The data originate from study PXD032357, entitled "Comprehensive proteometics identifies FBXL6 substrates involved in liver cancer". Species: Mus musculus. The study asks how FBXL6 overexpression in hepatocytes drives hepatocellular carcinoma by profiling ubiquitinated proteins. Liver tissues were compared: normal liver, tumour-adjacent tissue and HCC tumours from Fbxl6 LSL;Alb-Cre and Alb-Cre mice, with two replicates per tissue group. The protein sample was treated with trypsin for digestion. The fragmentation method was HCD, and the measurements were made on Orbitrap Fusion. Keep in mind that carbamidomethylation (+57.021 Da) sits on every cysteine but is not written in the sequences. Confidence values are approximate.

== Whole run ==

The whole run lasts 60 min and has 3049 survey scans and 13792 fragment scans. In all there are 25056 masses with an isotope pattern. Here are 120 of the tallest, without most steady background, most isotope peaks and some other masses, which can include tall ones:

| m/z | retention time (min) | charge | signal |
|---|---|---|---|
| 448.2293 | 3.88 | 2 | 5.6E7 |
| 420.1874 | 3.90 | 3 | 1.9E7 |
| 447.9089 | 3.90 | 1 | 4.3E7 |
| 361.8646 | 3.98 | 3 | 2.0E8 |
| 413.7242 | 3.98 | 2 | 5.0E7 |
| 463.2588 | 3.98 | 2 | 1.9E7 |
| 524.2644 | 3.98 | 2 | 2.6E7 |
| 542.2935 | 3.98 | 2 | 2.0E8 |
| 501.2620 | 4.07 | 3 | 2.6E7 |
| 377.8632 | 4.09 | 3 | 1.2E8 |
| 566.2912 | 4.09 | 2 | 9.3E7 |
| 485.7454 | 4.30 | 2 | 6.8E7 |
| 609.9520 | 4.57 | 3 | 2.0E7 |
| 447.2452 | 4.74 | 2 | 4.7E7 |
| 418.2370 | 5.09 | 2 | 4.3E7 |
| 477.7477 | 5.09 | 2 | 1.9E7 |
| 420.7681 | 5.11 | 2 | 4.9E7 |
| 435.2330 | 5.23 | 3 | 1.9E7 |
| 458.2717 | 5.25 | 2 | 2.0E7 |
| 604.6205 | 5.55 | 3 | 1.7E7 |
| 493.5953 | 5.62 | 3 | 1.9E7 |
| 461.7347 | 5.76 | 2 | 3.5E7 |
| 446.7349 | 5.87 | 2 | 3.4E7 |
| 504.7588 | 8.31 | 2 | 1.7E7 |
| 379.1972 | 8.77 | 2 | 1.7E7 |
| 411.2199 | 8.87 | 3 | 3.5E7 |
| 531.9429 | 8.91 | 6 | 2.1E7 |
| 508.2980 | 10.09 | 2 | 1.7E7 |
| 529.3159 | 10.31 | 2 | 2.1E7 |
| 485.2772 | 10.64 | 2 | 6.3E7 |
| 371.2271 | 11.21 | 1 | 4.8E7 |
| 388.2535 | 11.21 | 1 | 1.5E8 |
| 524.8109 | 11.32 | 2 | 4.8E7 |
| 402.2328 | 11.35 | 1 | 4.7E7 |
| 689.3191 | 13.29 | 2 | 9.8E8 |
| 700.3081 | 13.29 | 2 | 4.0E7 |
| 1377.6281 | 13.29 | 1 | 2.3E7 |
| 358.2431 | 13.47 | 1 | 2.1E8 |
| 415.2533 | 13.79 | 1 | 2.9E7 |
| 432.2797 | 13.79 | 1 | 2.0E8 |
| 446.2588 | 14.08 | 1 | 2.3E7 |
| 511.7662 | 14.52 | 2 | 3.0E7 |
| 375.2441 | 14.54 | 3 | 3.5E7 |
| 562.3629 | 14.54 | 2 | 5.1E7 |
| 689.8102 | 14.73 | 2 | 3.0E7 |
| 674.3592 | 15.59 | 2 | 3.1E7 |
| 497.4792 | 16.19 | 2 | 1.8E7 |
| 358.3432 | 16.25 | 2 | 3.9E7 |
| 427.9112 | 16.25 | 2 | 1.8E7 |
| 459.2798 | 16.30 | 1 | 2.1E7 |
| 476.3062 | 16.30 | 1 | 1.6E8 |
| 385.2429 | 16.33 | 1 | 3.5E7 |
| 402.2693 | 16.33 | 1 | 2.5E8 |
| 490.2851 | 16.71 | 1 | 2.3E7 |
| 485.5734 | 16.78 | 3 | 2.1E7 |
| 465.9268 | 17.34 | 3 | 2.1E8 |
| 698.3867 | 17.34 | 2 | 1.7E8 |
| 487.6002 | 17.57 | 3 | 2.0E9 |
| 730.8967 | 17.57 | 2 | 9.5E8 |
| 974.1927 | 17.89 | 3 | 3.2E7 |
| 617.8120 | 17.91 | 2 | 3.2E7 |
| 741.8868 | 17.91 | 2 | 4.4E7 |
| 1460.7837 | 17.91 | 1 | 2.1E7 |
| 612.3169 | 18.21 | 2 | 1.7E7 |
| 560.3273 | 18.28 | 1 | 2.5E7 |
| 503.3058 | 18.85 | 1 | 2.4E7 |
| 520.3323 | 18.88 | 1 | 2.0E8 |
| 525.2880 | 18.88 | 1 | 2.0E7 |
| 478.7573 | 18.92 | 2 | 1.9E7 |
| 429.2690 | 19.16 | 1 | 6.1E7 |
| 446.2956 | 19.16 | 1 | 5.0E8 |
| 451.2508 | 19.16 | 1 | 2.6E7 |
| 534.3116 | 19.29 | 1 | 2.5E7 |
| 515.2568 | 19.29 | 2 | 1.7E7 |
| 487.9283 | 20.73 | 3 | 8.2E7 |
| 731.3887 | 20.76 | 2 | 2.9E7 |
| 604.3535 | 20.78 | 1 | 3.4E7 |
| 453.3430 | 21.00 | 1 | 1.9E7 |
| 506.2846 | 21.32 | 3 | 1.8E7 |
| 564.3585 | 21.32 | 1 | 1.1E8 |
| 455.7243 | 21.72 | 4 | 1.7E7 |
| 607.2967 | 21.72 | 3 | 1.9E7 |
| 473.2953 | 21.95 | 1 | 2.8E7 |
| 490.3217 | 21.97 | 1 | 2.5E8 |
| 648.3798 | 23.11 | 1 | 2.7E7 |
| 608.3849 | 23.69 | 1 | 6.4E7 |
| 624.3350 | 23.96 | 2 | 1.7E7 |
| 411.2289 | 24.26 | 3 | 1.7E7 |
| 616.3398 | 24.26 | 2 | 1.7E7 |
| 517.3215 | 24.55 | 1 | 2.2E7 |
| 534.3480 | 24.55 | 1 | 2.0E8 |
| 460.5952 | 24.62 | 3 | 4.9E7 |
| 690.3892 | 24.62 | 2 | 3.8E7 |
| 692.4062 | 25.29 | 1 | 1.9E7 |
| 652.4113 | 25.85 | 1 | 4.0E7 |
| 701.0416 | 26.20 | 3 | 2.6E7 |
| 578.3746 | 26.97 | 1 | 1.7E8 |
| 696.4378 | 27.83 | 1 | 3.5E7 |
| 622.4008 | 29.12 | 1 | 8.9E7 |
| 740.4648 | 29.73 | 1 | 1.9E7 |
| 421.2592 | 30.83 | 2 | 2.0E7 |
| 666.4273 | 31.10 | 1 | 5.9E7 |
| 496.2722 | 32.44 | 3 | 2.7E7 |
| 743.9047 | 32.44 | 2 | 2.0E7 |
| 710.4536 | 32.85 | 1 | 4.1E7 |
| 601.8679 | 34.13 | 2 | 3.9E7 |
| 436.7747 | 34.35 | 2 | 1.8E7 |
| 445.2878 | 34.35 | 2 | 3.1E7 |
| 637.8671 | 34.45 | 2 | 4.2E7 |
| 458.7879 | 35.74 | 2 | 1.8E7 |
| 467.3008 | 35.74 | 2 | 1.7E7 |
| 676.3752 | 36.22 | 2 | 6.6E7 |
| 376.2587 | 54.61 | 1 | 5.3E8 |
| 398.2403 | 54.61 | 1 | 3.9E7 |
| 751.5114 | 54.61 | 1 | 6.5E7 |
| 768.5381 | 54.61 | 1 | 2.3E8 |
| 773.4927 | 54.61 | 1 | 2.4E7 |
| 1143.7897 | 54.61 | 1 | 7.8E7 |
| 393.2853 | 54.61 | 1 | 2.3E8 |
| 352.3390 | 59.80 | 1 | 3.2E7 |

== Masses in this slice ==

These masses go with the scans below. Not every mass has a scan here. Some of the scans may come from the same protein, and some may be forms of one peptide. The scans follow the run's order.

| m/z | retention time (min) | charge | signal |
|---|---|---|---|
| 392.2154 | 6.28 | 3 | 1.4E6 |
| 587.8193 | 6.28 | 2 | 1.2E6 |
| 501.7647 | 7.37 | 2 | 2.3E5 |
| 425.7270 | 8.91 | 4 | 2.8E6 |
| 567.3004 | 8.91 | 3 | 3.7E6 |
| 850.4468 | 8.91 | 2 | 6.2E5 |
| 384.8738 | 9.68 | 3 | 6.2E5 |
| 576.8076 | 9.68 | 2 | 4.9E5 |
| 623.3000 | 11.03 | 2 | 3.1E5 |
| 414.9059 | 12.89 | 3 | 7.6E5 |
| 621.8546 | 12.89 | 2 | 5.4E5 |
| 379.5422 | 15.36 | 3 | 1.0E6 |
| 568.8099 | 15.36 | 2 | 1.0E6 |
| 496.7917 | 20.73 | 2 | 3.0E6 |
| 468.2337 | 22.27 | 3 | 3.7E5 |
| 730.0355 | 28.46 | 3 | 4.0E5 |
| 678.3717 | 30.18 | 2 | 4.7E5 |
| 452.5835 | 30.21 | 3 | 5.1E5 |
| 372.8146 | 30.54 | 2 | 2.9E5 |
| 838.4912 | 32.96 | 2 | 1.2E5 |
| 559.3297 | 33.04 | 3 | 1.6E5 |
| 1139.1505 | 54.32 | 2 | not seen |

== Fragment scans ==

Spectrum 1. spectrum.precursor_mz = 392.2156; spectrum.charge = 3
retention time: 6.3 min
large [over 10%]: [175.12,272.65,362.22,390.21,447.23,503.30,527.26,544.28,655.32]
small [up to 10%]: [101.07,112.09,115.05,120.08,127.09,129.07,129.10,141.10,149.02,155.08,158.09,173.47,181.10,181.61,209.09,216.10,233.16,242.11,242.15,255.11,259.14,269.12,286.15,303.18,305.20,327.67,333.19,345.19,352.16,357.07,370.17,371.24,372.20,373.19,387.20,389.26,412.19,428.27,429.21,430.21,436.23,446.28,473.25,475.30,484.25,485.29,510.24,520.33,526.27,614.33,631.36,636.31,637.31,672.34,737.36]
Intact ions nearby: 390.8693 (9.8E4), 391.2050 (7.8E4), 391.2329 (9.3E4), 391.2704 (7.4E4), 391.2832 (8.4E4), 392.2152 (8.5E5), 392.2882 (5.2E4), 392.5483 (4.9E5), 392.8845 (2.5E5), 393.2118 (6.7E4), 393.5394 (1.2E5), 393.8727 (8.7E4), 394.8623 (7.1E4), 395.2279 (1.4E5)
Assignment: K(gg)FLQPGSQR
P(correct): 0.99
Competing matches: none close
From: Glutathione S-transferase A3 (Gsta3, P30115) (or a close relative)
Ion assignments:
101.07 → imm Q
112.09 → imm R-NH3
120.08 → imm F
127.09 → PG-CO internal
155.08 → PG internal
158.09 → y1-NH3
175.12 → y1
216.10 → SQ internal
242.11 → PGS internal
242.15 → LQ internal
272.65 → y5^2
286.15 → y2-NH3
303.18 → y2
327.67 → y6-H2O^2
362.22 → a2
370.17 → QPGS internal
372.20 → b2-H2O
373.19 → b2-NH3
390.21 → b2
430.21 → y4-NH3
447.23 → y4
475.30 → a3
503.30 → b3
526.27 → y5-H2O
527.26 → y5-NH3
544.28 → y5
614.33 → b4-NH3
631.36 → b4
655.32 → y6-NH3
672.34 → y6

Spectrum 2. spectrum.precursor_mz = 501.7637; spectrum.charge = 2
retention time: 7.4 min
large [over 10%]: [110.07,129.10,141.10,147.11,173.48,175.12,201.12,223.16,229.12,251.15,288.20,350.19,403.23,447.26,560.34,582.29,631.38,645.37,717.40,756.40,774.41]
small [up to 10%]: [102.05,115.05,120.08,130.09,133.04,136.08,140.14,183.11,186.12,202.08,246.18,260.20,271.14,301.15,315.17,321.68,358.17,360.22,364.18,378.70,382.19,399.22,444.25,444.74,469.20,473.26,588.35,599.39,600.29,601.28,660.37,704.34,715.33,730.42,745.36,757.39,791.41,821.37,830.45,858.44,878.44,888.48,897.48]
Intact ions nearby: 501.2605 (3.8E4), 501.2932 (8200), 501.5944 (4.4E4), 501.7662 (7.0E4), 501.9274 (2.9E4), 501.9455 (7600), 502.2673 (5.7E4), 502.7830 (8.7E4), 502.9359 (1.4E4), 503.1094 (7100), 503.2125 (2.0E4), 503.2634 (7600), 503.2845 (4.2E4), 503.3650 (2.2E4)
Assignment: DLEK(gg)DIR
P(correct): 0.99
Competing matches: none close
From: Annexin A7 (Anxa7, Q07076)
Ion assignments:
102.05 → imm E
175.12 → y1
201.12 → a2
229.12 → b2
288.20 → y2
358.17 → b5^2
378.70 → y5-H2O^2
403.23 → y3
444.25 → y6^2
600.29 → b4
645.37 → y4
756.40 → y5-H2O
774.41 → y5

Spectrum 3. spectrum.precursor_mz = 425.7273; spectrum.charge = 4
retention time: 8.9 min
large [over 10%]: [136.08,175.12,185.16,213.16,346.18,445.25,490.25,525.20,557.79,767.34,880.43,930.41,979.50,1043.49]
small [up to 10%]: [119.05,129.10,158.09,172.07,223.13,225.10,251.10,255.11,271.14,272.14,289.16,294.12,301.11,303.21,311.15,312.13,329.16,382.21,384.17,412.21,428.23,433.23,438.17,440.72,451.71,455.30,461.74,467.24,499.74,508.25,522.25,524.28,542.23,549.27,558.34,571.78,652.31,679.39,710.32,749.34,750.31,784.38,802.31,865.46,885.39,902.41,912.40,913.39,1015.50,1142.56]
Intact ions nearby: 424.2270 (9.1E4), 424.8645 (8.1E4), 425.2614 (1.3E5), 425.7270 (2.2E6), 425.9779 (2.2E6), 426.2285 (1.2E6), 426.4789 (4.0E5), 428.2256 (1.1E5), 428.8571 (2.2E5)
Assignment: VLK(gg)SHGQDYLVGNR
P(correct): 0.99
Competing matches: none close
From: Glutathione S-transferase A3 (Gsta3, P30115) (or a close relative)
Ion assignments:
136.08 → imm Y
158.09 → y1-NH3
172.07 → GN internal
175.12 → y1
185.16 → a2
213.16 → b2
223.13 → y4^2
225.10 → SH internal
271.14 → VGN internal
272.14 → y2-NH3
289.16 → y2
301.11 → GQD internal
329.16 → y3-NH3
346.18 → y3
428.23 → y4-NH3
438.17 → HGQD internal
445.25 → y4
455.30 → b3
467.24 → K(gg)SH internal
490.25 → b8^2
558.34 → y5
571.78 → b9^2
679.39 → b5
979.50 → b8
1142.56 → b9

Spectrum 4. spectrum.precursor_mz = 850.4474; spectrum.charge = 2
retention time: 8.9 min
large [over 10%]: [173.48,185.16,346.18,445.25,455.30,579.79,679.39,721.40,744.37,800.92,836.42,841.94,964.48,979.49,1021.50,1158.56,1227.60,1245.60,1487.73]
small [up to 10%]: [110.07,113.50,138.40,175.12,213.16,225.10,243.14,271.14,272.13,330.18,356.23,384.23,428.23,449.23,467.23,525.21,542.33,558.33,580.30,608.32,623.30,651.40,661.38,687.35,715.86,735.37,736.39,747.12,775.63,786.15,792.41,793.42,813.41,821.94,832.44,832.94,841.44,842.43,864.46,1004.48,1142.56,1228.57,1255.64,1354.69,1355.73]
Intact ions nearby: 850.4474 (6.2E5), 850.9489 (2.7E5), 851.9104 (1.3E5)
Same neutral mass as scan 3, in a different charge state and at about the same time. Shared peaks include that scan's b3, b5, b8, b9, y1, y3, y4 and y5.
Assignment: VLK(gg)SHGQDYLVGNR
P(correct): 0.99
Competing matches: none close
From: Glutathione S-transferase A3 (Gsta3, P30115) (or a close relative)
Ion assignments:
110.07 → imm H
175.12 → y1
185.16 → a2
213.16 → b2
225.10 → SH internal
271.14 → VGN internal
272.13 → y2-NH3
330.18 → K(gg)S internal
346.18 → y3
356.23 → LK(gg) internal
384.23 → LVGN internal
428.23 → y4-NH3
445.25 → y4
449.23 → K(gg)SH-H2O internal
455.30 → b3
467.23 → K(gg)SH internal
542.33 → b4
558.33 → y5
579.79 → y10^2
623.30 → y11^2
651.40 → a5
661.38 → b5-H2O
679.39 → b5
721.40 → y6
735.37 → y12-H2O^2
744.37 → y12^2
800.92 → y13^2
836.42 → y7
841.44 → precursor-H2O^2
841.94 → precursor-H2O^2 isotope
864.46 → b7
964.48 → y8
979.49 → b8
1004.48 → y9-NH3
1021.50 → y9
1142.56 → b9
1158.56 → y10
1228.57 → y11-NH3
1245.60 → y11
1255.64 → b10
1487.73 → y12

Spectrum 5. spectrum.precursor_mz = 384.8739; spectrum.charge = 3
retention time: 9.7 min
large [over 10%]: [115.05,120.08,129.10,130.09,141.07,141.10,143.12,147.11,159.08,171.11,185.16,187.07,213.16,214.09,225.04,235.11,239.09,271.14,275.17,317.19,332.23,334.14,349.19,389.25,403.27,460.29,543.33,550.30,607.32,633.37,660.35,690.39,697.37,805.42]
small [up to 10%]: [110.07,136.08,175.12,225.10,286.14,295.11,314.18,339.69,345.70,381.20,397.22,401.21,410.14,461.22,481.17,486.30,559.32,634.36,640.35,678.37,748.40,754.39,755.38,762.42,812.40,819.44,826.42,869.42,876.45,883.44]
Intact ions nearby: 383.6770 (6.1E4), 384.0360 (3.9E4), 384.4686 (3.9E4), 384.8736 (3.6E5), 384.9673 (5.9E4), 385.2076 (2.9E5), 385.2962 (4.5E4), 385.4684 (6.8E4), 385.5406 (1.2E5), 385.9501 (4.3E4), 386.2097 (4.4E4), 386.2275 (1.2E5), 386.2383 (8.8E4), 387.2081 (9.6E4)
Assignment: LVADFM(ox)AK(gg)K
P(correct): 0.99
Competing matches: none close
From: Alcohol dehydrogenase 1 (Adh1, P00329)
Ion assignments:
120.08 → imm F
129.10 → y1-H2O
130.09 → y1-NH3
147.11 → y1
185.16 → a2
213.16 → b2
286.14 → VAD internal
334.14 → ADF internal
389.25 → y2
410.14 → DFM(ox) internal
460.29 → y3
461.22 → M(ox)AK(gg) internal
481.17 → ADFM(ox) internal
543.33 → y4-CH4SO
607.32 → y4
690.39 → y5-CH4SO
754.39 → y5
805.42 → y6-CH4SO
869.42 → y6
876.45 → y7-CH4SO

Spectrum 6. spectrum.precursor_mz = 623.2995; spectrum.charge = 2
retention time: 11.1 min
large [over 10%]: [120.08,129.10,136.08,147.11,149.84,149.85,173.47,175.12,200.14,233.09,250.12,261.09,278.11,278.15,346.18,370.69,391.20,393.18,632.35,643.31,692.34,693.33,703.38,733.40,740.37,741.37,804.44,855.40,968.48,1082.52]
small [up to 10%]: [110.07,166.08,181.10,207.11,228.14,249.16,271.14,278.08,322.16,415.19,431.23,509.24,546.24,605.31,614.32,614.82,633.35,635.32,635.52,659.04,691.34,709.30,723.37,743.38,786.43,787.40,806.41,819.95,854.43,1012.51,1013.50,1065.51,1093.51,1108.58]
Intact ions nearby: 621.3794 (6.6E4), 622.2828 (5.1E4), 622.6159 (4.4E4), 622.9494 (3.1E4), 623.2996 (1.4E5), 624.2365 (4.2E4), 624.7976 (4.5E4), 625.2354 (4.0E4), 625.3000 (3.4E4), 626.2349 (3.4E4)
Assignment: YNLYGK(gg)DMK
P(correct): 0.99
Competing matches: none close
From: Glutathione S-transferase A3 (Gsta3, P30115)
Ion assignments:
129.10 → y1-H2O
136.08 → imm Y
147.11 → y1
200.14 → NL-CO internal
228.14 → NL internal
250.12 → a2
261.09 → b2-NH3
278.11 → b2
278.15 → y2
391.20 → b3
393.18 → y3
415.19 → GK(gg)D internal
546.24 → GK(gg)DM internal
635.32 → y4
692.34 → y5
855.40 → y6
968.48 → y7
1065.51 → y8-NH3
1082.52 → y8

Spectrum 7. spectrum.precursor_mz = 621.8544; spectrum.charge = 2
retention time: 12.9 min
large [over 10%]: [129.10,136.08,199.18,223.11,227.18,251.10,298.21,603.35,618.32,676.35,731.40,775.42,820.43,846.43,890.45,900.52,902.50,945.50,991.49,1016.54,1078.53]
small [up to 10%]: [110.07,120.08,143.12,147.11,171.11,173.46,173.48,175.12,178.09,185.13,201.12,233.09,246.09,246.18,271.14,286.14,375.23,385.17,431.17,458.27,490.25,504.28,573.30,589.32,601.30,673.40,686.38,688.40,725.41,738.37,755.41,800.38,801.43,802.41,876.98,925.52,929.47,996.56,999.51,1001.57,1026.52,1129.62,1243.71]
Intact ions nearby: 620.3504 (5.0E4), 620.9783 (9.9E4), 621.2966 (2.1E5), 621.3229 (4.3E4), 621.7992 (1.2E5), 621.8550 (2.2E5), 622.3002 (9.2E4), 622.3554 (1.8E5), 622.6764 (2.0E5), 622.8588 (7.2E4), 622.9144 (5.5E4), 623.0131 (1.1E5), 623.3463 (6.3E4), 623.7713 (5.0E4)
Assignment: IIAVDINK(gg)DK
P(correct): 0.99
Competing matches: none close
From: Alcohol dehydrogenase 1 (Adh1, P00329)
Ion assignments:
129.10 → y1-H2O
143.12 → AV-CO internal
147.11 → y1
171.11 → AV internal
185.13 → IA internal
199.18 → a2
227.18 → b2
286.14 → AVD internal
298.21 → b3
504.28 → y3
601.30 → y4-NH3
618.32 → y4
731.40 → y5
846.43 → y6
945.50 → y7
999.51 → y8-NH3
1016.54 → y8
1129.62 → y9
Probable second peptide in the scan: YSTDVSVDEVK (2+, m/z 621.30): y2 246.18, b2 251.10, y3 375.23, y4 490.25, y5 589.32, y6 676.35, y7 775.42, y8 890.45, y9 991.49, y10 1078.53

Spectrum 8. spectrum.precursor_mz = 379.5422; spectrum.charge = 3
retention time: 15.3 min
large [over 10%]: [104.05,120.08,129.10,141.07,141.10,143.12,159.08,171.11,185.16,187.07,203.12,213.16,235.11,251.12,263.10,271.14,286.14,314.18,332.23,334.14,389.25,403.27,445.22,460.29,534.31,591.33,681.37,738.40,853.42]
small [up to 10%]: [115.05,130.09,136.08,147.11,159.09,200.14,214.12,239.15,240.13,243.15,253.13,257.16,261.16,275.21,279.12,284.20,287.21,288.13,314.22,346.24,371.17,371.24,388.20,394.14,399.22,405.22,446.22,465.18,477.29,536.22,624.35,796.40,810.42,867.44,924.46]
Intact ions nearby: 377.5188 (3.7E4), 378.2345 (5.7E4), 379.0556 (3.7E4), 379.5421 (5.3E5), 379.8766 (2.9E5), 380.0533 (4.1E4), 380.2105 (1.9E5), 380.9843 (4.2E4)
Against scan 5, the neutral mass is about 16.00 Da lighter. Shared peaks include scan 5's b2, y1, y2 and y3. Moved by the same mass: that scan's y4 to 591.33, y5 to 738.40, y6 to 853.42.
Assignment: LVADFMAK(gg)K
P(correct): 0.99
Competing matches: none close
From: Alcohol dehydrogenase 1 (Adh1, P00329)
Ion assignments:
104.05 → imm M
120.08 → imm F
129.10 → y1-H2O
130.09 → y1-NH3
143.12 → VA-CO internal
147.11 → y1
159.08 → AD-CO internal
171.11 → VA internal
185.16 → a2
187.07 → AD internal
213.16 → b2
235.11 → DF-CO internal
251.12 → FM-CO internal
263.10 → DF internal
279.12 → FM internal
284.20 → b3
286.14 → VAD internal
314.18 → AK(gg) internal
334.14 → ADF internal
371.24 → y2-H2O
389.25 → y2
394.14 → DFM internal
399.22 → b4
445.22 → MAK(gg) internal
460.29 → y3
465.18 → ADFM internal
591.33 → y4
738.40 → y5
853.42 → y6
924.46 → y7

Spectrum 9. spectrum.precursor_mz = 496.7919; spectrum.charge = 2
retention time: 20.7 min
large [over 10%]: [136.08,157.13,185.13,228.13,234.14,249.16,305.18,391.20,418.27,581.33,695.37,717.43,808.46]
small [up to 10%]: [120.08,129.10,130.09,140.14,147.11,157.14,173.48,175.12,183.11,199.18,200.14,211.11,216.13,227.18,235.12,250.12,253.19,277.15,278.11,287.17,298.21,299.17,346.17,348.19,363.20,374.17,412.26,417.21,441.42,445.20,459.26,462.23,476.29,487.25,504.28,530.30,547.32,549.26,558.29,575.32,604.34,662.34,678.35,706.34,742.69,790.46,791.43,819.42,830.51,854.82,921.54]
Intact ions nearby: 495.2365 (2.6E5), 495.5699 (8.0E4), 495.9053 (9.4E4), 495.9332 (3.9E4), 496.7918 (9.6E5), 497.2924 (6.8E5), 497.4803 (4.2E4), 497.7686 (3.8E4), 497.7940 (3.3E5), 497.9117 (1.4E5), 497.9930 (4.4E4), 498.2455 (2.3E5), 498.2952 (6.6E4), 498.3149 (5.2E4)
Assignment: AILNYIASK
P(correct): 0.99
Competing matches: none close
From: Glutathione S-transferase A3 (Gsta3, P30115)
Ion assignments:
129.10 → y1-H2O
130.09 → y1-NH3
136.08 → imm Y
147.11 → y1
157.13 → a2
185.13 → b2
199.18 → IL-CO internal
200.14 → LN-CO internal
216.13 → y2-H2O
227.18 → IL internal
228.13 → LN internal
234.14 → y2
249.16 → YI-CO internal
250.12 → NY-CO internal
277.15 → YI internal
278.11 → NY internal
287.17 → y3-H2O
298.21 → b3
305.18 → y3
348.19 → y6^2
391.20 → LNY internal
412.26 → b4
418.27 → y4
462.23 → NYIA internal
504.28 → ILNY internal
547.32 → a5
558.29 → b5-NH3
575.32 → b5
581.33 → y5
678.35 → y6-NH3
695.37 → y6
791.43 → y7-NH3
808.46 → y7
921.54 → y8

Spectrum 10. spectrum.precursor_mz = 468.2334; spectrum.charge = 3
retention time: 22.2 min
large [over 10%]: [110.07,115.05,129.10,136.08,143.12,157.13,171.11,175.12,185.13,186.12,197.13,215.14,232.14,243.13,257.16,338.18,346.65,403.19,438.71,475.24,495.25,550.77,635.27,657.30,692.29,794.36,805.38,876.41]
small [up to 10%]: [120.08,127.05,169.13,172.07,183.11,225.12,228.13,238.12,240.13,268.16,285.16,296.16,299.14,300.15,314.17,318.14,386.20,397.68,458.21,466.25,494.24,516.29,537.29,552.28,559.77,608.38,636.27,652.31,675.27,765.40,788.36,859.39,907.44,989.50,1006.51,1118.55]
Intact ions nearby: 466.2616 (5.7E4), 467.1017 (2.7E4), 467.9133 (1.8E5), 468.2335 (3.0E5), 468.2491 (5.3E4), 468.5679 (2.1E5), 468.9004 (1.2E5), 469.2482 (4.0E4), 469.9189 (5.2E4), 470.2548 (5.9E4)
Assignment: (ac)-AGEPVLHYFDGR
P(correct): 0.90
Competing matches: none close
From: a variant or close relative of Glutathione S-transferase A3 (Gsta3, P30115)
Ion assignments:
110.07 → imm H
120.08 → imm F
136.08 → imm Y
175.12 → y1
232.14 → y2
397.68 → y6^2
494.24 → y4
495.25 → y8-NH3^2
552.28 → y9^2
657.30 → y5
794.36 → y6
907.44 → y7
1006.51 → y8
Probable second peptide in the scan: YYVTIIDAPGHR (3+, m/z 468.91): y4 466.25, y5 537.29, y6 652.31, y7 765.40

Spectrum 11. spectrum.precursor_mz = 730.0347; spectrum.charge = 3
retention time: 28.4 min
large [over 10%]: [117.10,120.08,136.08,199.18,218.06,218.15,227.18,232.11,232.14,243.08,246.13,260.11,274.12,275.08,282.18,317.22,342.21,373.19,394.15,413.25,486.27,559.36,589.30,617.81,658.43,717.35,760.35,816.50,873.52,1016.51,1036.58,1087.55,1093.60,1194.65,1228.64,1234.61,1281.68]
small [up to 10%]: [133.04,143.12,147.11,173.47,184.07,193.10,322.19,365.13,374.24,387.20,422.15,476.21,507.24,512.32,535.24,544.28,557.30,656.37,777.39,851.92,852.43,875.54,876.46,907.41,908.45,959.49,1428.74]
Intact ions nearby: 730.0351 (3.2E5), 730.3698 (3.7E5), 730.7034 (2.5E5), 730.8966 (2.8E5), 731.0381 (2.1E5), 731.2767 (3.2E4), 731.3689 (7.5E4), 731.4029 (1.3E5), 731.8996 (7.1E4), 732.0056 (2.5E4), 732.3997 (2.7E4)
Assignment: VCLIGCGFSTGYGSAVK(gg)VAK
P(correct): 0.99
Competing matches: none close
From: Alcohol dehydrogenase 1 (Adh1, P00329)
Ion assignments:
120.08 → imm F
133.04 → imm C(cam)
136.08 → imm Y
147.11 → y1
199.18 → LI-CO internal
218.06 → GC internal
218.15 → y2
227.18 → LI internal
232.11 → a2
246.13 → CL-CO internal
260.11 → b2
274.12 → CL internal
275.08 → GCG internal
317.22 → y3
342.21 → VK(gg) internal
365.13 → CGF internal
373.19 → b3
387.20 → CLI internal
413.25 → AVK(gg) internal
422.15 → GCGF internal
486.27 → b4
512.32 → AVK(gg)V internal
559.36 → y4
658.43 → y5
760.35 → b7
816.50 → y7
851.92 → y16^2
873.52 → y8
907.41 → b8
1036.58 → y9
1093.60 → y10
1194.65 → y11
1281.68 → y12
1428.74 → y13

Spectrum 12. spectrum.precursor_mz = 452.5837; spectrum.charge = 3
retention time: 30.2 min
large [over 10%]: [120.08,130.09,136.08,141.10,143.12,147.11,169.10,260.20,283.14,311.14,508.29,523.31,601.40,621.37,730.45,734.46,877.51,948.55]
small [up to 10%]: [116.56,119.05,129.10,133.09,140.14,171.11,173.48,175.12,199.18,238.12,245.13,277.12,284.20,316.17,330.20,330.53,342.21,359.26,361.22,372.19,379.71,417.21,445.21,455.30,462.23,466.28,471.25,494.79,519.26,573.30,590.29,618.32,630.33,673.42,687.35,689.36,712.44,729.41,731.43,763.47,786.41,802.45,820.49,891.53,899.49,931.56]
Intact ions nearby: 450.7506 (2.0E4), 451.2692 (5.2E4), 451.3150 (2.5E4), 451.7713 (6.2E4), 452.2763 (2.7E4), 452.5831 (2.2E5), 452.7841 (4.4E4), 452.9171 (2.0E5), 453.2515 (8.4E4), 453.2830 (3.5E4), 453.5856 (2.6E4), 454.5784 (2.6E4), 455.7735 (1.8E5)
Assignment: YFPAFEK(gg)VLK
P(correct): 0.99
Competing matches: none close
From: Glutathione S-transferase A3 (Gsta3, P30115)
Ion assignments:
120.08 → imm F
129.10 → y1-H2O
130.09 → y1-NH3
136.08 → imm Y
141.10 → PA-CO internal
147.11 → y1
169.10 → PA internal
245.13 → FP internal
260.20 → y2
277.12 → FE internal
283.14 → a2
311.14 → b2
316.17 → FPA internal
342.21 → K(gg)V internal
359.26 → y3
372.19 → EK(gg) internal
445.21 → PAFE internal
455.30 → K(gg)VL internal
471.25 → EK(gg)V internal
519.26 → FEK(gg) internal
523.31 → y8^2
590.29 → AFEK(gg) internal
601.40 → y4
618.32 → FEK(gg)V internal
687.35 → PAFEK(gg) internal
712.44 → y5-H2O
730.45 → y5
786.41 → PAFEK(gg)V internal
877.51 → y6
948.55 → y7

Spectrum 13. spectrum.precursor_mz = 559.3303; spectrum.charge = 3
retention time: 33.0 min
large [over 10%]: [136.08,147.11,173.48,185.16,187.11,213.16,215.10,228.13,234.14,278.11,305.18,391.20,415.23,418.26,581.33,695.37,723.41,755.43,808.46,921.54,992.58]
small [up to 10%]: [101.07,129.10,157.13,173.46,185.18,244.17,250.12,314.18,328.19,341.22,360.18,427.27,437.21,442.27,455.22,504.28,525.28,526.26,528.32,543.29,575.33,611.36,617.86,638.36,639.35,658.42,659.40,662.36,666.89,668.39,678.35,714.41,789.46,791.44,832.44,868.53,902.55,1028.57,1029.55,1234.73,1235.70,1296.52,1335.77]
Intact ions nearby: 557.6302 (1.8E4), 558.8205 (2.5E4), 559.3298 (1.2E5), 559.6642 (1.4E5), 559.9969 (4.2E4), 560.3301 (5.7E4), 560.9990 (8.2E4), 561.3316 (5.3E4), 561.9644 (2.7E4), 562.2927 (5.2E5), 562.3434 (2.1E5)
Compared with scan 9, this peptide measures about 683.40 Da heavier. Shared peaks include scan 9's y1, y2, y3, y4, y5, y6, y7 and y8. Moved by the same mass: that scan's b2 to 868.53 (b7 here).
Assignment: LVQTK(gg)AILNYIASK
P(correct): 0.99
Competing matches: none close
From: Glutathione S-transferase A3 (Gsta3, P30115)
Ion assignments:
101.07 → imm Q
129.10 → y1-H2O
136.08 → imm Y
147.11 → y1
185.16 → a2
213.16 → b2
228.13 → VQ internal
234.14 → y2
250.12 → NY-CO internal
278.11 → NY internal
305.18 → y3
314.18 → K(gg)A internal
341.22 → b3
391.20 → LNY internal
415.23 → TK(gg)A internal
418.26 → y4
427.27 → K(gg)AI internal
442.27 → b4
504.28 → ILNY internal
528.32 → TK(gg)AI internal
543.29 → QTK(gg)A internal
581.33 → y5
617.86 → y10^2
668.39 → y11^2
678.35 → y6-NH3
695.37 → y6
723.41 → y12-H2O^2
755.43 → b6
791.44 → y7-NH3
808.46 → y7
868.53 → b7
921.54 → y8
992.58 → y9
1234.73 → y10
1335.77 → y11

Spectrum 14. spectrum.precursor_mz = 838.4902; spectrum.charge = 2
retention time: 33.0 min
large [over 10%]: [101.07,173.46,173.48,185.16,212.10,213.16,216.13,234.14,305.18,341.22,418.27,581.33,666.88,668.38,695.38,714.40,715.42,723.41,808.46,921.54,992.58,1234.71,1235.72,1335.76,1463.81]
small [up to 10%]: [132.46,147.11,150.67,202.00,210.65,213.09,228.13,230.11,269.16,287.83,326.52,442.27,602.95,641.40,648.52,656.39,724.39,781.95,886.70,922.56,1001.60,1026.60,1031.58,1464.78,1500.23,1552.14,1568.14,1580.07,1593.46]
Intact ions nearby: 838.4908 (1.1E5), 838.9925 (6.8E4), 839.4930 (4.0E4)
The same neutral mass as scan 13, in a different charge state and at about the same time. The peaks in common include scan 13's y5, y6, y7, y8, y9, y10, y11 and y11^2.
Assignment: LVQTK(gg)AILNYIASK
P(correct): 0.99
Competing matches: none close
From: Glutathione S-transferase A3 (Gsta3, P30115)
Ion assignments:
101.07 → imm Q
147.11 → y1
185.16 → a2
212.10 → QT-H2O internal
213.16 → b2
216.13 → y2-H2O
228.13 → VQ internal
230.11 → QT internal
234.14 → y2
305.18 → y3
341.22 → b3
418.27 → y4
442.27 → b4
581.33 → y5
668.38 → y11^2
695.38 → y6
723.41 → y12-H2O^2
781.95 → y13^2
808.46 → y7
921.54 → y8
992.58 → y9
1234.71 → y10
1335.76 → y11
1463.81 → y12

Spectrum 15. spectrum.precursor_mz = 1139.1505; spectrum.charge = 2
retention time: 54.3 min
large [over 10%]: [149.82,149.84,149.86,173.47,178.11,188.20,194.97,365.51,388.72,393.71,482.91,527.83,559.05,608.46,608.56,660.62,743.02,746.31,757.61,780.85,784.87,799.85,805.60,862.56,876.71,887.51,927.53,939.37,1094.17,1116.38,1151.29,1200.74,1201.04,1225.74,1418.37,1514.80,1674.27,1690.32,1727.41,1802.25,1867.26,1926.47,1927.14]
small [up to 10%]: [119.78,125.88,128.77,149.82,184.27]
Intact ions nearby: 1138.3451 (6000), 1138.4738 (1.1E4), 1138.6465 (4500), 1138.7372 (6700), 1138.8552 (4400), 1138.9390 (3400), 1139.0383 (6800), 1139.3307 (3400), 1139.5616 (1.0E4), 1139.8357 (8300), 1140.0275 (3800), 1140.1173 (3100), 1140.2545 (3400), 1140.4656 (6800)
Assignment: not identified

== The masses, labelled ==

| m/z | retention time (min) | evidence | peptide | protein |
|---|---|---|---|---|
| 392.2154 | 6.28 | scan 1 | K(gg)FLQPGSQR | Gsta3 (or a close relative) |
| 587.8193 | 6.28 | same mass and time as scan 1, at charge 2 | K(gg)FLQPGSQR | Gsta3 (or a close relative) |
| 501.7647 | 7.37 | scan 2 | DLEK(gg)DIR | Anxa7 |
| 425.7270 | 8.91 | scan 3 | VLK(gg)SHGQDYLVGNR | Gsta3 (or a close relative) |
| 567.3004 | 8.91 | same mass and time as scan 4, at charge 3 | VLK(gg)SHGQDYLVGNR | Gsta3 (or a close relative) |
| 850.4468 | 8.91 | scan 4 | VLK(gg)SHGQDYLVGNR | Gsta3 (or a close relative) |
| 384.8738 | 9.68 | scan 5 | LVADFM(ox)AK(gg)K | Adh1 |
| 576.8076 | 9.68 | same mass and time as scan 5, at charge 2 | LVADFM(ox)AK(gg)K | Adh1 |
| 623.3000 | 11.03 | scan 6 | YNLYGK(gg)DMK | Gsta3 |
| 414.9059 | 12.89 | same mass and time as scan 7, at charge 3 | IIAVDINK(gg)DK | Adh1 |
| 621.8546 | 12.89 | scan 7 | IIAVDINK(gg)DK | Adh1 |
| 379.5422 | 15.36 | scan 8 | LVADFMAK(gg)K | Adh1 |
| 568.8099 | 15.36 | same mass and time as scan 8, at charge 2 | LVADFMAK(gg)K | Adh1 |
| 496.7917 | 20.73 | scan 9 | AILNYIASK | Gsta3 |
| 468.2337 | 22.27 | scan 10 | (ac)-AGEPVLHYFDGR | a variant or close relative of Gsta3 |
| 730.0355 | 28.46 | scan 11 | VCLIGCGFSTGYGSAVK(gg)VAK | Adh1 |
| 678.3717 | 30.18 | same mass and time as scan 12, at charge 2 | YFPAFEK(gg)VLK | Gsta3 |
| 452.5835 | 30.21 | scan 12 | YFPAFEK(gg)VLK | Gsta3 |
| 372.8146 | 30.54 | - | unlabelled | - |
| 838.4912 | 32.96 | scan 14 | LVQTK(gg)AILNYIASK | Gsta3 |
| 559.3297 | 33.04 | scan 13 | LVQTK(gg)AILNYIASK | Gsta3 |
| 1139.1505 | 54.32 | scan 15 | unlabelled | - |

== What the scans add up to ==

- Scans 1, 3, 4, 6, 9, 10, 12, 13 and 14: 7 peptides of Glutathione S-transferase A3 (Gsta3, P30115) or of its close relatives.
- Scans 5, 7, 8 and 11: 3 peptides of Alcohol dehydrogenase 1 (Adh1, P00329). These scans cover residues 170-189, 220-229 and 332-340 of its 375 residues.